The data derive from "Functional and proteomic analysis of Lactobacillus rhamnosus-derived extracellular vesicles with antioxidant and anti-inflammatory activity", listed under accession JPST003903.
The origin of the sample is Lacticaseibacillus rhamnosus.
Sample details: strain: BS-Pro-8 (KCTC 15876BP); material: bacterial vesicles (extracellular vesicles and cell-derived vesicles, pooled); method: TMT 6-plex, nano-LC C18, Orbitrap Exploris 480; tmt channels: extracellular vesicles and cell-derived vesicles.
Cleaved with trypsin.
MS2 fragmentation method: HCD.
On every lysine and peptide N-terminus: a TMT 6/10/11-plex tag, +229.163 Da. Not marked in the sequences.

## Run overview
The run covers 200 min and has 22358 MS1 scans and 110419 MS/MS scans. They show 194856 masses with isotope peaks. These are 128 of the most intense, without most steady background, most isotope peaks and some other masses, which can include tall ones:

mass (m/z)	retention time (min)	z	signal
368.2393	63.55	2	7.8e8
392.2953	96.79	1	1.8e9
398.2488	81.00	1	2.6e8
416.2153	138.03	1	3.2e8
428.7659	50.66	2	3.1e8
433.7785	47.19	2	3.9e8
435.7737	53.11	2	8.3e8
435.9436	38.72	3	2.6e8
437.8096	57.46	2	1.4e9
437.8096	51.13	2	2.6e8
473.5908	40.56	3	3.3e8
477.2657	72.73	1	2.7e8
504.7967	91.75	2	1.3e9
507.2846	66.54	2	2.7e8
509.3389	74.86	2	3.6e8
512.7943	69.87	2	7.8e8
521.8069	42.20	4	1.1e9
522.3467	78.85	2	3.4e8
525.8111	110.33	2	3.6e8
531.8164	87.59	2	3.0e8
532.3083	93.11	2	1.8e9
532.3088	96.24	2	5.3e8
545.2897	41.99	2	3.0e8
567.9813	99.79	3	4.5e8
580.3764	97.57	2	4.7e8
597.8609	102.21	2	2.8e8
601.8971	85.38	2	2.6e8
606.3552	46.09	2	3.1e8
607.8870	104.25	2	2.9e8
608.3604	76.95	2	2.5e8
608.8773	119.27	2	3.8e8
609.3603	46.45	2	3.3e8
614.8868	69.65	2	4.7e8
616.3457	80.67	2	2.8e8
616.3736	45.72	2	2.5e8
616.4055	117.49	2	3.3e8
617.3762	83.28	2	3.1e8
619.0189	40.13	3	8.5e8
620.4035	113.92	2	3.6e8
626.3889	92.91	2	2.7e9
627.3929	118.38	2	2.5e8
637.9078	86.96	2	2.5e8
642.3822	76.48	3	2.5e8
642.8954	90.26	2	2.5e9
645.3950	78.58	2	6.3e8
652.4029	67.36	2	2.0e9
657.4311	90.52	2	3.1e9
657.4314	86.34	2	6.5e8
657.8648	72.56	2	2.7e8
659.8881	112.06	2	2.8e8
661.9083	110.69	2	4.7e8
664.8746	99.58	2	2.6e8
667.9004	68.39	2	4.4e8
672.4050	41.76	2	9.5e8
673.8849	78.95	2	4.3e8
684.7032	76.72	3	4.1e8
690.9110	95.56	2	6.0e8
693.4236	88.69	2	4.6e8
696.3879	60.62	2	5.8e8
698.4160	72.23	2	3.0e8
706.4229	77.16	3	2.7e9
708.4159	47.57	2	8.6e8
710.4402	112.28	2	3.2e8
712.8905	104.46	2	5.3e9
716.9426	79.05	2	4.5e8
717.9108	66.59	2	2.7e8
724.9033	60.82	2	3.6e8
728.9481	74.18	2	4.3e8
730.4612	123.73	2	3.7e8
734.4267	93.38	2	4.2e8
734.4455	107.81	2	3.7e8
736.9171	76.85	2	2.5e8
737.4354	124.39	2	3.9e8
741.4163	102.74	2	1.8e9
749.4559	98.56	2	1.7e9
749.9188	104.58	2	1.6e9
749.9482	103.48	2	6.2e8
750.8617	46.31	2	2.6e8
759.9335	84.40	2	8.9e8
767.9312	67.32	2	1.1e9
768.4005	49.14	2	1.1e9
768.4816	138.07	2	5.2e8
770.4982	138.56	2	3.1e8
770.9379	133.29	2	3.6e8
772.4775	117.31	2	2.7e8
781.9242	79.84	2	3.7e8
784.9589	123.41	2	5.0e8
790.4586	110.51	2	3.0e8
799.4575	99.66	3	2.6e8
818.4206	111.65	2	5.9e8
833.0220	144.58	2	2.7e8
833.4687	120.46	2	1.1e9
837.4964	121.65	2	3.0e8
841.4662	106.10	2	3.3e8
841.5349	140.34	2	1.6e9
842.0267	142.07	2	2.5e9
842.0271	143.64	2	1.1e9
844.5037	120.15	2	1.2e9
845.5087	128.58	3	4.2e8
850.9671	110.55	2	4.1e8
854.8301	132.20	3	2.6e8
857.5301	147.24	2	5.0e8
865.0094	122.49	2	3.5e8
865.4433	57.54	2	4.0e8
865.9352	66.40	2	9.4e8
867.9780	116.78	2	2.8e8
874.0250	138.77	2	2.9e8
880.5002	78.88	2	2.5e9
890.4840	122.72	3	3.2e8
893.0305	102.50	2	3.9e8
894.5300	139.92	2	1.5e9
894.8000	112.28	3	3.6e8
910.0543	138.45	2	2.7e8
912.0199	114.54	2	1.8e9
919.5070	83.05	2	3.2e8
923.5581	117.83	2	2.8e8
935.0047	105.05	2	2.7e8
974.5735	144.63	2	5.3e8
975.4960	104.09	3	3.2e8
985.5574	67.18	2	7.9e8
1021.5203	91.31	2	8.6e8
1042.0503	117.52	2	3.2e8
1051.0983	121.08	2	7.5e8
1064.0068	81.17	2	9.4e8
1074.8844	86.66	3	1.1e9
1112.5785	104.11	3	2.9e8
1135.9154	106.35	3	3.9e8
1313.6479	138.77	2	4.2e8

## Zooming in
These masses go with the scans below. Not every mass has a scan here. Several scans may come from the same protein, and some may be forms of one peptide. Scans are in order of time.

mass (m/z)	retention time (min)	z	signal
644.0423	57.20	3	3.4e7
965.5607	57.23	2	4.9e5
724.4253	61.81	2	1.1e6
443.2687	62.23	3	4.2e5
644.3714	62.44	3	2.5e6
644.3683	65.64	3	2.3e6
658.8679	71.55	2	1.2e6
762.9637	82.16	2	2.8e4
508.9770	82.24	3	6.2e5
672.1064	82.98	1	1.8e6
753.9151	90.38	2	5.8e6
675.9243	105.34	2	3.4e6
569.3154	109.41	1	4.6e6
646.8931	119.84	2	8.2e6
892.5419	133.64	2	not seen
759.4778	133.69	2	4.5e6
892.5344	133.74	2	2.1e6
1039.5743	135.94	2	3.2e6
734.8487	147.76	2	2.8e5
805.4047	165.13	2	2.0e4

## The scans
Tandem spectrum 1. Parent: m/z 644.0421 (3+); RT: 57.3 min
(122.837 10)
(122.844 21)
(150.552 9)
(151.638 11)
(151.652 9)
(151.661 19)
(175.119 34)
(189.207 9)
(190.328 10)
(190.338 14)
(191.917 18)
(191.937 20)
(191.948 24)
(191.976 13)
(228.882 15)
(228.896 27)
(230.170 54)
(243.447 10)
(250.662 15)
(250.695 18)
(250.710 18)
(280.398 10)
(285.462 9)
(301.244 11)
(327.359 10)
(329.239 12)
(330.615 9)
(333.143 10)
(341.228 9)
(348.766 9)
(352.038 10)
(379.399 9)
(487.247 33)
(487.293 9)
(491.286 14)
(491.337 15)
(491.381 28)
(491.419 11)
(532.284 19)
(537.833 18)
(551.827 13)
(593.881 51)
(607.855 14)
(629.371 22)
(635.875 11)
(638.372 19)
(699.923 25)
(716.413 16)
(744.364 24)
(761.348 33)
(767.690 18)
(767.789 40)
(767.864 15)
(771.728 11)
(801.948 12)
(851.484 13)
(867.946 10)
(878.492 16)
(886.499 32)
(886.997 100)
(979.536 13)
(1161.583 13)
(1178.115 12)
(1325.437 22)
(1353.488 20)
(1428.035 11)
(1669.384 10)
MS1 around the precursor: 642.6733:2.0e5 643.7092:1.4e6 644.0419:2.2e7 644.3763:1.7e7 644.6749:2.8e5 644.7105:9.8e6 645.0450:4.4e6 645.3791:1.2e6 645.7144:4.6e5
Interpreted peaks: 175.119 [y1]; 532.284 [y5]; 744.364 [y7]; 607.855 [y9^2]; 329.239 [b1]; 716.413 [b5]; 593.881 [b7^2]; 699.923 [b9^2]; 301.244 [a1]; 638.372 [p-NH3^3]; 230.170 [intact tag]
Call: VNSSVIKPDNAATR
Confidence: good
From: Large ribosomal subunit protein uL30 (rpmD, J7MDT1)

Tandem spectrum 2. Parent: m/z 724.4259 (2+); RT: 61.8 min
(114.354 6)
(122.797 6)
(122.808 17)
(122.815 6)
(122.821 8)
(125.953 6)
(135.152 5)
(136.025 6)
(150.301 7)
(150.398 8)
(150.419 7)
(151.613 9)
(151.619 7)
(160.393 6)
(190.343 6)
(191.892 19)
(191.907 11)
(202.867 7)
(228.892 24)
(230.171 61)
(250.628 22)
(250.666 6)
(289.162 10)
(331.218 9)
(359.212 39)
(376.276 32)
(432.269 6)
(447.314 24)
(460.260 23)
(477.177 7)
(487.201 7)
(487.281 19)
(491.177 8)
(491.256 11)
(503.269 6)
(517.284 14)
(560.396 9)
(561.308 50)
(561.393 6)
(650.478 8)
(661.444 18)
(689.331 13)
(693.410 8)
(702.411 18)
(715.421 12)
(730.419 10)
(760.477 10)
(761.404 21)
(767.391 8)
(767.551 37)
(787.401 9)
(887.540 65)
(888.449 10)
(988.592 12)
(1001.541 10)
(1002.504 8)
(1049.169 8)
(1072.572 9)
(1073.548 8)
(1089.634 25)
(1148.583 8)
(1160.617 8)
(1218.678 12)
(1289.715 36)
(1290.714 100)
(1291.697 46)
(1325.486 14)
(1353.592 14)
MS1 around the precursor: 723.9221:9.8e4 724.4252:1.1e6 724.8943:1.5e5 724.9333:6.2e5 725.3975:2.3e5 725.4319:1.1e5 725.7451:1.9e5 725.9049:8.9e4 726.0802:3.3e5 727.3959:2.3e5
Interpreted peaks: 376.276 [y1]; 447.314 [y2]; 560.396 [y3]; 661.444 [y4]; 887.540 [y6]; 988.592 [y7]; 1089.634 [y8]; 359.212 [b1]; 460.260 [b2]; 561.308 [b3]; 787.401 [b5]; 888.449 [b6]; 1001.541 [b7]; 1072.572 [b8]; 331.218 [a1]; 432.269 [a2]; 715.421 [p-H2O^2]; 230.171 [intact tag]
Call: ETTPETIAK
Confidence: firm
From: TatD family deoxyribonuclease (CYJ91_10665, A0AAP8LVF7)

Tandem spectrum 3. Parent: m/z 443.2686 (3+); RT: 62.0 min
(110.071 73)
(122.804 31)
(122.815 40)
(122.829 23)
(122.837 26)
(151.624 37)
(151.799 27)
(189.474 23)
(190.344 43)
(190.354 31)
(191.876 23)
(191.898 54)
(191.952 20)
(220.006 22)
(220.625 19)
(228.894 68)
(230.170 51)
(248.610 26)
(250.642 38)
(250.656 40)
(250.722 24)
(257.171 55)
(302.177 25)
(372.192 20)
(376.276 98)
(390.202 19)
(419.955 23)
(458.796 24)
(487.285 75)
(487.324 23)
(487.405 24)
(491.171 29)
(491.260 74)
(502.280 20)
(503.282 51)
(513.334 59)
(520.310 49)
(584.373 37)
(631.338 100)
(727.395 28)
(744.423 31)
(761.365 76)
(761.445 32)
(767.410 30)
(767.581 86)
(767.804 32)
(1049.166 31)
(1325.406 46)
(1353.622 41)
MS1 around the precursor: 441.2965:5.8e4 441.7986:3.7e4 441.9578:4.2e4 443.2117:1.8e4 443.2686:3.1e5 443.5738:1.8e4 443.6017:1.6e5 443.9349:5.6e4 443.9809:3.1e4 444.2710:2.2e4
Interpreted peaks: 376.276 [y1]; 513.334 [y2]; 257.171 [y2^2]; 584.373 [y3]; 503.282 [b2]; 631.338 [b3]; 744.423 [b4]; 727.395 [b4-NH3]; 110.071 [immonium H]; 230.170 [intact tag]
Call: SWQLAHK
Confidence: tentative
From: MFS transporter (CYJ91_13110, A0AAP8IZL2), if the peptide is right

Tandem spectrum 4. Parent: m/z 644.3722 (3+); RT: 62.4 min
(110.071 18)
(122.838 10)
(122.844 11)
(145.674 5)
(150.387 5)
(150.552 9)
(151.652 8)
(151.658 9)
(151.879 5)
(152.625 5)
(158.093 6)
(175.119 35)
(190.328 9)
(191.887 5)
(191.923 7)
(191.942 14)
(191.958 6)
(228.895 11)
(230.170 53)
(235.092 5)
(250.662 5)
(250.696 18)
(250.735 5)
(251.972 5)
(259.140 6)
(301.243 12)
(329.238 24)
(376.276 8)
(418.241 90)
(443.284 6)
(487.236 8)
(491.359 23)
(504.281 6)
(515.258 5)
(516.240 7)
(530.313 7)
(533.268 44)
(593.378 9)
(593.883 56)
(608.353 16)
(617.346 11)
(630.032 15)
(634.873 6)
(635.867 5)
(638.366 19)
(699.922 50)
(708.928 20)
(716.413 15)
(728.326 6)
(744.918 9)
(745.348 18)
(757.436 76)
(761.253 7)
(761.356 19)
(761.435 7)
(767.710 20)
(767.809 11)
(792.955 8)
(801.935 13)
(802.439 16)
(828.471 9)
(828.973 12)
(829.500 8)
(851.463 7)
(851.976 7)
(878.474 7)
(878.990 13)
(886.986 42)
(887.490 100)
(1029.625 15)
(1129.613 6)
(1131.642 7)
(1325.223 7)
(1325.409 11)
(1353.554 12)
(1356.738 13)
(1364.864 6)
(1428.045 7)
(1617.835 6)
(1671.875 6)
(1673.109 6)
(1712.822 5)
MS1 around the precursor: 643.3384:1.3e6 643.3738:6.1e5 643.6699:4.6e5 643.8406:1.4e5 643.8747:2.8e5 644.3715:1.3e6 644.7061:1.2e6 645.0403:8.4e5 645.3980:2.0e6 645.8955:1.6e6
Compared with scan 1, the neutral mass is about 0.99 Da heavier. Shared peaks include that scan's b1, b5, b7^2, b9^2 and y1. Shifted by that mass, divided by the ion's charge: that scan's y5 to 533.268, y7 to 745.348, y9^2 to 608.353.
Interpreted peaks: 175.119 [y1]; 418.241 [y4]; 533.268 [y5]; 745.348 [y7]; 608.353 [y9^2]; 744.918 [y12^2]; 801.935 [y13^2]; 329.238 [b1]; 443.284 [b2]; 530.313 [b3]; 617.346 [b4]; 716.413 [b5]; 829.500 [b6]; 593.883 [b7^2]; 699.922 [b9^2]; 757.436 [b10^2]; 792.955 [b11^2]; 828.471 [b12^2]; 878.990 [b13^2]; 158.093 [y1-NH3]; 259.140 [y2-NH3]; 515.258 [y5-H2O]; 516.240 [y5-NH3]; 728.326 [y7-NH3]; 301.243 [a1]; 638.366 [p-H2O^3]; 230.170 [intact tag]; 802.439 [y13^2 M+1]; 828.973 [b12^2 M+1]
Call: VNSSVIKPDN[Deamidated]AATR
Confidence: firm
From: Large ribosomal subunit protein uL30 (rpmD, J7MDT1)

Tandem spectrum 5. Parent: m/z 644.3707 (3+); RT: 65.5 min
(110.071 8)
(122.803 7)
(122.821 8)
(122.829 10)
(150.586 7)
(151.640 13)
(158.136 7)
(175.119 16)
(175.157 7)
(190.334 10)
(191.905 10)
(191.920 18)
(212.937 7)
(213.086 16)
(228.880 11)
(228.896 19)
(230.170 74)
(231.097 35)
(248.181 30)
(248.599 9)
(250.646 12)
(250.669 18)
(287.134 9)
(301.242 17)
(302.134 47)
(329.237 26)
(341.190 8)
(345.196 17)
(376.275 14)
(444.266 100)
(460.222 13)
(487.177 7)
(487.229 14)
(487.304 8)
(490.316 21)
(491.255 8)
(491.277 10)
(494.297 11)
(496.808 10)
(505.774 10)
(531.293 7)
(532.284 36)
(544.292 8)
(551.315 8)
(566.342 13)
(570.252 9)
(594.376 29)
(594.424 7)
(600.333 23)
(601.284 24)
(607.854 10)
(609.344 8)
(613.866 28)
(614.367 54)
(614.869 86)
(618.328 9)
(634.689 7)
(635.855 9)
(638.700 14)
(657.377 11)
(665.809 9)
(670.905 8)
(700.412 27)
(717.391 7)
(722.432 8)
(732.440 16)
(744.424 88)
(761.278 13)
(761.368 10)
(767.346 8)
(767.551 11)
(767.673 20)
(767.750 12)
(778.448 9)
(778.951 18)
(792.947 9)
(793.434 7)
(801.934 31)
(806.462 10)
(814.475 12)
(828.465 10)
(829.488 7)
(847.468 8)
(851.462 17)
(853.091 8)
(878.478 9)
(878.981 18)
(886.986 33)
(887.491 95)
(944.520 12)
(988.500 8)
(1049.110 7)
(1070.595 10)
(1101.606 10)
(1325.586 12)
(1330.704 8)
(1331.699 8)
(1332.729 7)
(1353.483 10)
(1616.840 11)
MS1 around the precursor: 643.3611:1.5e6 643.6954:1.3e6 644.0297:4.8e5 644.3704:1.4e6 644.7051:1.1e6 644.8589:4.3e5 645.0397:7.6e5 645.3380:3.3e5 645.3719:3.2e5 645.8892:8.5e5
Same precursor as scan 4, but 3 min later. A modification may sit on another residue here, which would move the fragments between the two sites. The peaks in common include scan 4's b1, b11^2, b12^2, b13^2, y1 and y13^2.
Interpreted peaks: 175.119 [y1]; 532.284 [y5]; 1101.606 [y8]; 551.315 [y8^2]; 607.854 [y9^2]; 744.424 [y12^2]; 801.934 [y13^2]; 329.237 [b1]; 444.266 [b2]; 531.293 [b3]; 618.328 [b4]; 717.391 [b5]; 594.376 [b7^2]; 700.412 [b9^2]; 792.947 [b11^2]; 828.465 [b12^2]; 878.981 [b13^2]; 793.434 [y13-NH3^2]; 301.242 [a1]; 638.700 [p-NH3^3]; 570.252 [internal-PDNAAT]; 230.170 [intact tag]
Call: VN[Deamidated]SSVIKPDNAATR
Confidence: firm
From: Large ribosomal subunit protein uL30 (rpmD, J7MDT1)

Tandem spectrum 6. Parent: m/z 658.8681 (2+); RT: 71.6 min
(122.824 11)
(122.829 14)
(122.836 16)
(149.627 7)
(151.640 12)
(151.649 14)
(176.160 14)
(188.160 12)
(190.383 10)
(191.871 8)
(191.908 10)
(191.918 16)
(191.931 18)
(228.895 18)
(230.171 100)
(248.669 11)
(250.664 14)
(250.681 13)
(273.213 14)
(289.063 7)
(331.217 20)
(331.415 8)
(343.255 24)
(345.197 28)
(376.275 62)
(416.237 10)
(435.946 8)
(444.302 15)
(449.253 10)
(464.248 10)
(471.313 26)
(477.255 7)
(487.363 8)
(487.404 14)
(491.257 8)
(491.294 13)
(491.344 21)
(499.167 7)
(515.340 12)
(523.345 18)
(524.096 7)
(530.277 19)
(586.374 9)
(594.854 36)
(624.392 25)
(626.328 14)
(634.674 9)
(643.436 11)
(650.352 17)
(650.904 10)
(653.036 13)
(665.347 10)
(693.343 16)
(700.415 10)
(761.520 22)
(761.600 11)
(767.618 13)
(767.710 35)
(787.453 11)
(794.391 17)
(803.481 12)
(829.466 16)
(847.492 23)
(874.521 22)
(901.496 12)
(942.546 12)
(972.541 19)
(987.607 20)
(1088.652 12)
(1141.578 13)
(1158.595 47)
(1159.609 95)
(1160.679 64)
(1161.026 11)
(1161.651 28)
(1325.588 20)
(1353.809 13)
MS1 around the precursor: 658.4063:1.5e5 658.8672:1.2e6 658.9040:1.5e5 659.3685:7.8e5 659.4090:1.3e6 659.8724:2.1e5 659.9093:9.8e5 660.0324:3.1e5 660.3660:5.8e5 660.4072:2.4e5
Interpreted peaks: 376.275 [y1]; 523.345 [y2]; 624.392 [y3]; 787.453 [y4]; 901.496 [y5]; 972.541 [y6]; 345.197 [b1]; 416.237 [b2]; 530.277 [b3]; 693.343 [b4]; 794.391 [b5]; 665.347 [a4]; 650.352 [p-NH3^2]; 230.171 [intact tag]
Call: DANYTFK
Confidence: firm
From: ABC transporter ATP-binding protein (BWR10_02475, A0A508YQH2)

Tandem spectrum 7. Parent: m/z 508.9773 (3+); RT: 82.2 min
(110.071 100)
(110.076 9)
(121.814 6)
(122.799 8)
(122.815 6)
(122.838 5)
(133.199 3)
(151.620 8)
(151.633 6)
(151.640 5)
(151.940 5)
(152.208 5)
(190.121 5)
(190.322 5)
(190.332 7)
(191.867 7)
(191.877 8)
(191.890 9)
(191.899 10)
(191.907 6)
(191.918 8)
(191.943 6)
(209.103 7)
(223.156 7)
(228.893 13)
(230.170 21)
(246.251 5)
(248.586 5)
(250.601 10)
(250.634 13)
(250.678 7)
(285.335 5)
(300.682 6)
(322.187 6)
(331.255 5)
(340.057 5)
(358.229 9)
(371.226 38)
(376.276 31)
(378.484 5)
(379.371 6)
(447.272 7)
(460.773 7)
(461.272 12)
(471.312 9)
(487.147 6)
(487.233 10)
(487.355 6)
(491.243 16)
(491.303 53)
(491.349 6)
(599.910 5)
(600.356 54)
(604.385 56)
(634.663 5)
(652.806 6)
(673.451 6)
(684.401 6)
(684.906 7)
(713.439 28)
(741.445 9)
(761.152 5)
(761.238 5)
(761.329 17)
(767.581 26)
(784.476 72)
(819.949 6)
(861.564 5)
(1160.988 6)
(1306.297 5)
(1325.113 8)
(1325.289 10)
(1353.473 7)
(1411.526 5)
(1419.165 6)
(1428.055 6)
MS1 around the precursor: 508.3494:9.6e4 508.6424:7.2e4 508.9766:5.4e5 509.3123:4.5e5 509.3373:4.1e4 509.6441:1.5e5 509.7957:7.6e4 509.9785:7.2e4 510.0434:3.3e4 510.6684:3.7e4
Interpreted peaks: 376.276 [y1]; 491.303 [y2]; 604.385 [y3]; 741.445 [y4]; 371.226 [y4^2]; 358.229 [b1]; 471.312 [b2]; 600.356 [b3]; 713.439 [b4]; 784.476 [b5]; 461.272 [b6^2]; 209.103 [internal-AH]; 322.187 [internal-IAH]; 110.071 [immonium H]; 230.170 [intact tag]
Call: QLEIAHLDK
Confidence: firm
From: ABC transporter ATP-binding protein (BWR10_02475, A0A508YQH2)

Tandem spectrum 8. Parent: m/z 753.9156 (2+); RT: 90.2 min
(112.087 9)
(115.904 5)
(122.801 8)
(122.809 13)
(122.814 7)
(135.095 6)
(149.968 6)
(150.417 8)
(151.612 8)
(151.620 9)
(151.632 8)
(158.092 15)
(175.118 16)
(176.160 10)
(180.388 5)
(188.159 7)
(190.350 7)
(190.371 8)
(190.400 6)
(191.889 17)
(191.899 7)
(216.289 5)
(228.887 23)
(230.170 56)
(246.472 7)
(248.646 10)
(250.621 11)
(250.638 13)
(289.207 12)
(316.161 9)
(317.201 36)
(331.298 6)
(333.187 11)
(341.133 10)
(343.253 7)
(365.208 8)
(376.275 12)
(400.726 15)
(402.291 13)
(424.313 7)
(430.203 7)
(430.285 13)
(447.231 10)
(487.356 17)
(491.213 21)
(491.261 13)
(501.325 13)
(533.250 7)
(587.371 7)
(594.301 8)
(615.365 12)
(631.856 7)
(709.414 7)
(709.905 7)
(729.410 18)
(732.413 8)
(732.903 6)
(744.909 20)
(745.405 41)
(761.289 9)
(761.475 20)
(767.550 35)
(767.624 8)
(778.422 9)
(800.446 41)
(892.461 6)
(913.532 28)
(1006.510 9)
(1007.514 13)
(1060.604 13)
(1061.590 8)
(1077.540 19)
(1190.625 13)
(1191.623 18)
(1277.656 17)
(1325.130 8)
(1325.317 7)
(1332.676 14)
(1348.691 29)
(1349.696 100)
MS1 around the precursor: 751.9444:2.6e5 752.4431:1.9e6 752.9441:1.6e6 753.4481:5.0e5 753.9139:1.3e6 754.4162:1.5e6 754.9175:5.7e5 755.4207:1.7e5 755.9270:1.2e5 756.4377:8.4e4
Interpreted peaks: 175.118 [y1]; 333.187 [y3]; 447.231 [y4]; 594.301 [y5]; 778.422 [y7]; 892.461 [y8]; 1006.510 [y9]; 1077.540 [y10]; 1190.625 [y11]; 317.201 [b1]; 430.285 [b2]; 501.325 [b3]; 615.365 [b4]; 729.410 [b5]; 800.446 [b6]; 913.532 [b7]; 1060.604 [b8]; 158.092 [y1-NH3]; 316.161 [y3-NH3]; 430.203 [y4-NH3]; 289.207 [a1]; 402.291 [a2]; 587.371 [a4]; 744.909 [p-H2O^2]; 745.405 [p-NH3^2]; 112.087 [immonium R-NH3]; 230.170 [intact tag]; 1191.623 [y11 M+1]
Call: SLANNAIFNTGR
Confidence: firm
From: MFS transporter (CYJ91_13110, A0AAP8IZL2)

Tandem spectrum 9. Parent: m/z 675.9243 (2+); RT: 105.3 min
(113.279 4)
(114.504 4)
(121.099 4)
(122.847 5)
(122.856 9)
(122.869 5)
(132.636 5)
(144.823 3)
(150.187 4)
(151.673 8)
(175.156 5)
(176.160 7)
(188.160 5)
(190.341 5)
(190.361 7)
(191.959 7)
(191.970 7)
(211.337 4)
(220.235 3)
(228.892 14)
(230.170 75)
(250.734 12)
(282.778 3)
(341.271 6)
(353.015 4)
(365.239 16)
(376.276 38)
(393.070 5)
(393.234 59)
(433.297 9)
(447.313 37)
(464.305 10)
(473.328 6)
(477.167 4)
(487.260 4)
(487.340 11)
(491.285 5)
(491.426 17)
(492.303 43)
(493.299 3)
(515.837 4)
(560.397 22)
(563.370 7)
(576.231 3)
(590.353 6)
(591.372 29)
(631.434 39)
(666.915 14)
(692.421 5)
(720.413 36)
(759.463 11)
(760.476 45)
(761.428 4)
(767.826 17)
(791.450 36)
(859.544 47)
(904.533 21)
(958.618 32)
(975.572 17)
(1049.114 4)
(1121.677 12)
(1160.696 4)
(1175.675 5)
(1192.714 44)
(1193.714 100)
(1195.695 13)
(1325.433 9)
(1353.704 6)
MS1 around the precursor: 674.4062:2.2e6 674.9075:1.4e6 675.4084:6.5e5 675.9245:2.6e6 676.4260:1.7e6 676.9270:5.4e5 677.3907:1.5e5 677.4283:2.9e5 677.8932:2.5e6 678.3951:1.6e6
Interpreted peaks: 376.276 [y1]; 447.313 [y2]; 560.397 [y3]; 631.434 [y4]; 760.476 [y5]; 859.544 [y6]; 958.618 [y7]; 393.234 [b1]; 492.303 [b2]; 591.372 [b3]; 720.413 [b4]; 791.450 [b5]; 904.533 [b6]; 975.572 [b7]; 365.239 [a1]; 464.305 [a2]; 563.370 [a3]; 692.421 [a4]; 666.915 [p-H2O^2]; 230.170 [intact tag]
Call: YVVEALAK
Confidence: firm
From: TatD family deoxyribonuclease (CYJ91_10665, A0AAP8LVF7)

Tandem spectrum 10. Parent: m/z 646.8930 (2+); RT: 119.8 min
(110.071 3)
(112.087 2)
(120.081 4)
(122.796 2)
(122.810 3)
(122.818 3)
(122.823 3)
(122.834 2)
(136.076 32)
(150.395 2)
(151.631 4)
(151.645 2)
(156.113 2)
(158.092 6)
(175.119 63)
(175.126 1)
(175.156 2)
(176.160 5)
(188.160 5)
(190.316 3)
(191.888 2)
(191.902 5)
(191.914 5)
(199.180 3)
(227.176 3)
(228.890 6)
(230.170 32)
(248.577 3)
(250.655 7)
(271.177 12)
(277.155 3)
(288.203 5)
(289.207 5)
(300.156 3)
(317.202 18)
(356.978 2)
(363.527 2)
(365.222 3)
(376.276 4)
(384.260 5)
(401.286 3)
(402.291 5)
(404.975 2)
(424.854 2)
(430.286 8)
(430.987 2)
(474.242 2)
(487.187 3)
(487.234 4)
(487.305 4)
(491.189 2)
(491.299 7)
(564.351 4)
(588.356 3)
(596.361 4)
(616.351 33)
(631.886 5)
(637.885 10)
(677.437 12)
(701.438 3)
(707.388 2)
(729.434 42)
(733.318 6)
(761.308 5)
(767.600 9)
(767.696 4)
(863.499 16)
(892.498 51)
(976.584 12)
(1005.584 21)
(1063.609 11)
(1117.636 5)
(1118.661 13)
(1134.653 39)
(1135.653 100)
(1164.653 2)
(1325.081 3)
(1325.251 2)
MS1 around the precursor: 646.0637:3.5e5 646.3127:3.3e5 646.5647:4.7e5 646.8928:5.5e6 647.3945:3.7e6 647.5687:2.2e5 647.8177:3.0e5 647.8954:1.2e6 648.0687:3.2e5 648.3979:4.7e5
Interpreted peaks: 175.119 [y1]; 288.203 [y2]; 401.286 [y3]; 564.351 [y4]; 677.437 [y5]; 863.499 [y7]; 976.584 [y8]; 317.202 [b1]; 430.286 [b2]; 487.305 [b3]; 616.351 [b4]; 729.434 [b5]; 892.498 [b6]; 1005.584 [b7]; 1118.661 [b8]; 158.092 [y1-NH3]; 271.177 [y2-NH3]; 384.260 [y3-NH3]; 289.207 [a1]; 402.291 [a2]; 588.356 [a4]; 701.438 [a5]; 637.885 [p-H2O^2]; 199.180 [internal-IL-CO]; 227.176 [internal-IL]; 277.155 [internal-IY]; 300.156 [internal-IGE]; 112.087 [immonium R-NH3]; 136.076 [immonium Y]; 230.170 [intact tag]
Call: SIGEIYILR
Confidence: firm
From: MFS transporter (CYJ91_13110, A0AAP8IZL2)

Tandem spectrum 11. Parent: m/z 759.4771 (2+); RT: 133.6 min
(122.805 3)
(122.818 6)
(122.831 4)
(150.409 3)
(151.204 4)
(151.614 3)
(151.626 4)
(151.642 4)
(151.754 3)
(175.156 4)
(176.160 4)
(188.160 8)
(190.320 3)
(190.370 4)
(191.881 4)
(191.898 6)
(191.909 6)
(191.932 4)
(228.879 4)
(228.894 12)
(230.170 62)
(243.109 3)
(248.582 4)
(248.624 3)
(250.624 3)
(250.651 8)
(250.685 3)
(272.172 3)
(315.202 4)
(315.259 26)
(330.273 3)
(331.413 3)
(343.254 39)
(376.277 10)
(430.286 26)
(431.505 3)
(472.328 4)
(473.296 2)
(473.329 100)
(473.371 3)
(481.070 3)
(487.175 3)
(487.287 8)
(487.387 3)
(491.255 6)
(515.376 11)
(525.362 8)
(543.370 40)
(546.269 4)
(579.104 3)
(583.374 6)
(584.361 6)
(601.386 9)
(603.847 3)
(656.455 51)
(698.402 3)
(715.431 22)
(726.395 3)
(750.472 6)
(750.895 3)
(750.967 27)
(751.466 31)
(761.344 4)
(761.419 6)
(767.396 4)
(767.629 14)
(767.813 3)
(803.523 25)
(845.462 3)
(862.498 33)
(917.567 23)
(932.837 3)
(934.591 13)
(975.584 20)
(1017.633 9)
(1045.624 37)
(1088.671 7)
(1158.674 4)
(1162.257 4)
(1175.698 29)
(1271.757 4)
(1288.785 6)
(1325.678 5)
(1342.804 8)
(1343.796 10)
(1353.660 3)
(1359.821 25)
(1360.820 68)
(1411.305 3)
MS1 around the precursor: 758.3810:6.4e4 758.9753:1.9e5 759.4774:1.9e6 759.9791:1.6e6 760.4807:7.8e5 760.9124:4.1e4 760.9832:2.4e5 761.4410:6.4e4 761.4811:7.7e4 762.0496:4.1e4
Interpreted peaks: 376.277 [y1]; 473.329 [y2]; 601.386 [y3]; 715.431 [y4]; 862.498 [y5]; 975.584 [y6]; 1088.671 [y7]; 1175.698 [y8]; 343.254 [b1]; 430.286 [b2]; 543.370 [b3]; 656.455 [b4]; 803.523 [b5]; 917.567 [b6]; 1045.624 [b7]; 583.374 [y3-H2O]; 584.361 [y3-NH3]; 698.402 [y4-NH3]; 1158.674 [y8-NH3]; 525.362 [b3-H2O]; 315.259 [a1]; 515.376 [a3]; 1017.633 [a7]; 750.472 [p-H2O^2]; 750.967 [p-NH3^2]; 243.109 [internal-NQ]; 230.170 [intact tag]; 751.466 [p-NH3^2 M+1]
Call: ISLLFNQPK
Confidence: firm
From: MFS transporter (CYJ91_13110, A0AAP8IZL2)

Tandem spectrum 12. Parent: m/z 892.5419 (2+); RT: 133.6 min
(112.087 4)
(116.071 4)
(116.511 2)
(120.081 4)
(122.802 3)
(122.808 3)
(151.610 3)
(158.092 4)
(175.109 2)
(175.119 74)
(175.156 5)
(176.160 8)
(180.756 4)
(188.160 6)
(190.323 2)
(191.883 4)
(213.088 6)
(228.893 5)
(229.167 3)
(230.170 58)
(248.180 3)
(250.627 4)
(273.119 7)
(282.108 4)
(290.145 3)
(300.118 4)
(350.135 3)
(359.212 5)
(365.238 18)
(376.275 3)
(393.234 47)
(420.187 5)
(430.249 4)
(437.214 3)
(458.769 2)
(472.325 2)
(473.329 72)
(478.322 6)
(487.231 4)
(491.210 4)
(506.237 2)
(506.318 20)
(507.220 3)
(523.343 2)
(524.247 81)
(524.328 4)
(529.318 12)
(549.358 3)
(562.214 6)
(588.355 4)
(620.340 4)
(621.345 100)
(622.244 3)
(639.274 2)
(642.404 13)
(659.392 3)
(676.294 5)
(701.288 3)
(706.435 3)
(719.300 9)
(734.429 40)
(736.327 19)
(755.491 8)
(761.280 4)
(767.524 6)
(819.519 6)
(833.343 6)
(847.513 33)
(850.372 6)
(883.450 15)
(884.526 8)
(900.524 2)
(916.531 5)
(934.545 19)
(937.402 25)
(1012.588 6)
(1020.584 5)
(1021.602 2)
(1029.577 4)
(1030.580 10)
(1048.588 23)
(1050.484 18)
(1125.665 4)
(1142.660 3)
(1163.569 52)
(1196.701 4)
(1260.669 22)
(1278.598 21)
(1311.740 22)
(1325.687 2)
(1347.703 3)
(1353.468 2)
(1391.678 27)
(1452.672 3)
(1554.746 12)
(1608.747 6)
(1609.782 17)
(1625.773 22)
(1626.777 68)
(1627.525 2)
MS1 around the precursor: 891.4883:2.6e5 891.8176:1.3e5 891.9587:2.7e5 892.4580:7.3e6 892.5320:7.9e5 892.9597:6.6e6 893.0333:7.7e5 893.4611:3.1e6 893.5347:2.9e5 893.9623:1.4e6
Interpreted peaks: 376.275 [y1]; 473.329 [y2]; 588.355 [y3]; 659.392 [y4]; 900.524 [y6]; 1029.577 [y7]; 1142.660 [y8]; 359.212 [b1]; 430.249 [b2]; 529.318 [b3]; 642.404 [b4]; 755.491 [b5]; 884.526 [b6]; 1012.588 [b7]; 1125.665 [b8]; 1196.701 [b9]; 1311.740 [b10]; 230.170 [intact tag]
Call: EAVLLEQLADPK
Confidence: good
From: TatD family deoxyribonuclease (CYJ91_10665, A0AAP8LVF7)
Likely interfering peptide: YLDLISNPDSFDR/2 at m/z 892.46, with 175.119 [y1]; 290.145 [y2]; 437.214 [y3]; 506.318 [b2]; 524.247 [y4]; 621.345 [b3]; 639.274 [y5]; 734.429 [b4]; 736.327 [y6]; 847.513 [b5]; 850.372 [y7]; 934.545 [b6]; 937.402 [y8]; 1048.588 [b7]; 1050.484 [y9]; 1163.569 [y10]; 1260.669 [b9]; 1278.598 [y11]; 1347.703 [b10]; 1391.678 [y12]

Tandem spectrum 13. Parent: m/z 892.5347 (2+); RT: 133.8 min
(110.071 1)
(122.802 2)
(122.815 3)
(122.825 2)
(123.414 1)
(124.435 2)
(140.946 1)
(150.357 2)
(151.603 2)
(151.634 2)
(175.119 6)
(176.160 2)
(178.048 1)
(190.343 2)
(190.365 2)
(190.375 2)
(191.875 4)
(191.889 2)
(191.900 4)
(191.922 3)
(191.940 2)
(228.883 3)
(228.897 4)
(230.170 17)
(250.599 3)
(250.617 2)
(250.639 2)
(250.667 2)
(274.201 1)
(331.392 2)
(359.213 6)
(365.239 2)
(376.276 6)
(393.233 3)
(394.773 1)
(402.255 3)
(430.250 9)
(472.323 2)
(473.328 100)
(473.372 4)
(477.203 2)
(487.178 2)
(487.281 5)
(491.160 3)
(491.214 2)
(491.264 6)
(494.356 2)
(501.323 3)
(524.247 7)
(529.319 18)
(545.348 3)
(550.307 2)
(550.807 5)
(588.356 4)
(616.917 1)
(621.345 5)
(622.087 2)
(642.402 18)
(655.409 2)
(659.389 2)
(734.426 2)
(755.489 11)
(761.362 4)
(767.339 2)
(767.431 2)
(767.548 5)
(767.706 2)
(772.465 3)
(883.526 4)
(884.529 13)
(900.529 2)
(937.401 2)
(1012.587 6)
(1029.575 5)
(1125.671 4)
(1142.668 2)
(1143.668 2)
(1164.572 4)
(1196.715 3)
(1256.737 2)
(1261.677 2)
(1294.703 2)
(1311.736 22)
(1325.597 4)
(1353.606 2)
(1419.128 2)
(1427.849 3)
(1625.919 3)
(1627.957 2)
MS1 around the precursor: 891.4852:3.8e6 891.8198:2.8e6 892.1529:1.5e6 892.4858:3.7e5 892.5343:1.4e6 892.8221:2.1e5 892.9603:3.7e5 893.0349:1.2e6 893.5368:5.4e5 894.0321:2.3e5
The same precursor as scan 12 and at about the same time. The peaks in common include scan 12's b10, y1, y2, y3, y4, y6, y7 and y8.
Interpreted peaks: 376.276 [y1]; 473.328 [y2]; 588.356 [y3]; 659.389 [y4]; 900.529 [y6]; 1029.575 [y7]; 1142.668 [y8]; 359.213 [b1]; 430.250 [b2]; 529.319 [b3]; 642.402 [b4]; 755.489 [b5]; 884.529 [b6]; 1012.587 [b7]; 1125.671 [b8]; 1196.715 [b9]; 1311.736 [b10]; 1294.703 [b10-NH3]; 402.255 [a2]; 501.323 [a3]; 883.526 [p-H2O^2]; 230.170 [intact tag]; 1143.668 [y8 M+1]
Call: EAVLLEQLADPK
Confidence: firm
From: TatD family deoxyribonuclease (CYJ91_10665, A0AAP8LVF7)
Likely interfering peptide: YLDLISNPDSFDR/2 at m/z 892.46, with 175.119 [y1]; 524.247 [y4]; 621.345 [b3]; 734.426 [b4]; 937.401 [y8]

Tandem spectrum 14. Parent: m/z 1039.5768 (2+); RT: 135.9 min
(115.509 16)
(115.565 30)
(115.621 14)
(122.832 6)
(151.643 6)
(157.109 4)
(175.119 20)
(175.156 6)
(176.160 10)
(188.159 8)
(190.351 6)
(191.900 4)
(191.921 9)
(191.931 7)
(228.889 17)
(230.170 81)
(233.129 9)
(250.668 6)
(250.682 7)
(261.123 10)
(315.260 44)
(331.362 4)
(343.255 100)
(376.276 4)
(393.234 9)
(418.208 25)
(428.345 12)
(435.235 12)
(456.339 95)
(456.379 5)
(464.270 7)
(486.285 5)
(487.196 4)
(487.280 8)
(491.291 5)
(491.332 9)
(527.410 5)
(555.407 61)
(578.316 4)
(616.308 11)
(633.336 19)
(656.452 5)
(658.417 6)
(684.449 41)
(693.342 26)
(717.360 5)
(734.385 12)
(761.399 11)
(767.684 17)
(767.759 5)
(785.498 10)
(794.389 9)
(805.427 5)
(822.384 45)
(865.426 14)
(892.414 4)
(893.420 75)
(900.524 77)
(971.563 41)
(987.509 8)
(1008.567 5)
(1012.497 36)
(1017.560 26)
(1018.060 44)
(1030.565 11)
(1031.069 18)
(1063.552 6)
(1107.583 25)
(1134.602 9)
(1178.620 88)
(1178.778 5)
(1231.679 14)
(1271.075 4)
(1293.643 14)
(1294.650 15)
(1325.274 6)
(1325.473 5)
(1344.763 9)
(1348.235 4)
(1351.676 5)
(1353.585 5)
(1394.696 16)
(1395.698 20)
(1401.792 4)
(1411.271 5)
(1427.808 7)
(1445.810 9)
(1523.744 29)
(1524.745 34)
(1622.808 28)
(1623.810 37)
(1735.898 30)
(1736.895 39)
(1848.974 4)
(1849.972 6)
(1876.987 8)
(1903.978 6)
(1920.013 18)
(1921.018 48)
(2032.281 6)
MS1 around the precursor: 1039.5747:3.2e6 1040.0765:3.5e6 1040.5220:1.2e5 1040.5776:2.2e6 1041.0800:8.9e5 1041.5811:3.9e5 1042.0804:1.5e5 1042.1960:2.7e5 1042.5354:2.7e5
Interpreted peaks: 175.119 [y1]; 435.235 [y3]; 633.336 [y5]; 734.385 [y6]; 1107.583 [y9]; 1178.620 [y10]; 1293.643 [y11]; 1394.696 [y12]; 1523.744 [y13]; 1622.808 [y14]; 1735.898 [y15]; 343.255 [b1]; 456.339 [b2]; 555.407 [b3]; 684.449 [b4]; 785.498 [b5]; 900.524 [b6]; 971.563 [b7]; 1231.679 [b9]; 1344.763 [b10]; 1445.810 [b11]; 157.109 [y1-H2O]; 418.208 [y3-NH3]; 616.308 [y5-NH3]; 717.360 [y6-NH3]; 1427.808 [b11-H2O]; 315.260 [a1]; 428.345 [a2]; 527.410 [a3]; 656.452 [a4]; 1030.565 [p-H2O^2]; 1031.069 [p-NH3^2]; 233.129 [internal-PY-CO]; 261.123 [internal-PY]; 230.170 [intact tag]; 1294.650 [y11 M+1]; 1395.698 [y12 M+1]; 1524.745 [y13 M+1]; 1623.810 [y14 M+1]; 1736.895 [y15 M+1]
Call: LLVETDAPYLTPTPYR
Confidence: firm
From: TatD family deoxyribonuclease (CYJ91_10665, A0AAP8LVF7)

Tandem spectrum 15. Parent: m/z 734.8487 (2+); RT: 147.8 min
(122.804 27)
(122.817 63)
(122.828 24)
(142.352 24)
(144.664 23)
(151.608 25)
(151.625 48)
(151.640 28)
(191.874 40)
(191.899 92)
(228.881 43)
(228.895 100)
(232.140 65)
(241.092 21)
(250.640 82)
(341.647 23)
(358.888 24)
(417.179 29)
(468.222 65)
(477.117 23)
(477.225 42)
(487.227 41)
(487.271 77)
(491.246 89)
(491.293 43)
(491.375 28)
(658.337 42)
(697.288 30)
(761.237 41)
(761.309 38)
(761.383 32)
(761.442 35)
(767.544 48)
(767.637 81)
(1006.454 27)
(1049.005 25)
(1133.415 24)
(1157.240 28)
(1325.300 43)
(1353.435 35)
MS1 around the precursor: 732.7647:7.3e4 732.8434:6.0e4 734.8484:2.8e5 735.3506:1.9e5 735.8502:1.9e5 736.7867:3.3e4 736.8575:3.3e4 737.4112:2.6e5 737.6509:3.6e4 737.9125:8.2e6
Interpreted peaks: nothing assigned
Call: not identified

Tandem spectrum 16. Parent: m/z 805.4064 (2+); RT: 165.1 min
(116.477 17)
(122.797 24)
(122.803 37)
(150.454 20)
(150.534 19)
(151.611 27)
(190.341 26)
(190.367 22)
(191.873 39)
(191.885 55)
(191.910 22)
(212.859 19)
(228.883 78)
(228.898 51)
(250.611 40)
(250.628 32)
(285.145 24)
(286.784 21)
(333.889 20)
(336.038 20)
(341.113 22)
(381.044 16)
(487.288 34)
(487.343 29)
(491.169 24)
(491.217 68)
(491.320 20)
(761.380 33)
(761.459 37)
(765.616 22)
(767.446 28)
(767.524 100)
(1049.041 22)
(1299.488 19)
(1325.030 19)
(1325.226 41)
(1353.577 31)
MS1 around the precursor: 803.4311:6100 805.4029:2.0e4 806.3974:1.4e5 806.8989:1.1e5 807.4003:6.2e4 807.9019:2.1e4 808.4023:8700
Interpreted peaks: nothing assigned
Call: no reliable match

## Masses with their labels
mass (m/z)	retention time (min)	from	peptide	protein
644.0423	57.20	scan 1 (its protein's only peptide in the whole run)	VNSSVIKPDNAATR	rpmD (rests on one peptide)
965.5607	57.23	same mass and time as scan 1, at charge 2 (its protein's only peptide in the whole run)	VNSSVIKPDNAATR	rpmD (rests on one peptide)
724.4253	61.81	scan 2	ETTPETIAK	TatD family deoxyribonuclease (A0AAP8LVF7)
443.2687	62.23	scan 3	SWQLAHK (uncertain)	MFS transporter (A0AAP8IZL2), if the peptide is right
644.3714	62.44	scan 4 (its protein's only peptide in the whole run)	VNSSVIKPDN[Deamidated]AATR	rpmD (rests on one peptide)
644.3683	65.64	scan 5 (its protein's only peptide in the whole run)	VN[Deamidated]SSVIKPDNAATR	rpmD (rests on one peptide)
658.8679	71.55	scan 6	DANYTFK	ABC transporter ATP-binding protein (A0A508YQH2)
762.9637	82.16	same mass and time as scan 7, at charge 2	QLEIAHLDK	ABC transporter ATP-binding protein (A0A508YQH2)
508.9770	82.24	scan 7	QLEIAHLDK	ABC transporter ATP-binding protein (A0A508YQH2)
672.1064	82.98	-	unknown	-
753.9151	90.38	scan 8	SLANNAIFNTGR	MFS transporter (A0AAP8IZL2)
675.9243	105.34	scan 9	YVVEALAK	TatD family deoxyribonuclease (A0AAP8LVF7)
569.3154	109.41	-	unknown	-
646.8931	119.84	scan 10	SIGEIYILR	MFS transporter (A0AAP8IZL2)
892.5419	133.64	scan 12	EAVLLEQLADPK	TatD family deoxyribonuclease (A0AAP8LVF7)
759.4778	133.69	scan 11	ISLLFNQPK	MFS transporter (A0AAP8IZL2)
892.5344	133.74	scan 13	EAVLLEQLADPK	TatD family deoxyribonuclease (A0AAP8LVF7)
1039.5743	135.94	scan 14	LLVETDAPYLTPTPYR	TatD family deoxyribonuclease (A0AAP8LVF7)
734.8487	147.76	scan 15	unknown	-
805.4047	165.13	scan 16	unknown	-

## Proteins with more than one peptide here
- Scans 2, 9, 12, 13 and 14: 4 peptides of TatD family deoxyribonuclease (CYJ91_10665, A0AAP8LVF7). These scans cover residues 76-87, 199-214, 225-232 and 235-243 of its 259 residues.
- Scans 6 and 7: 2 peptides of ABC transporter ATP-binding protein (BWR10_02475, A0A508YQH2). These scans cover residues 3-11 and 21-27 of its 244 residues.
- Scans 8, 10 and 11: 3 peptides of MFS transporter (CYJ91_13110, A0AAP8IZL2). These scans cover residues 97-105, 206-214 and 341-352 of its 409 residues. Scan 3 may belong here too.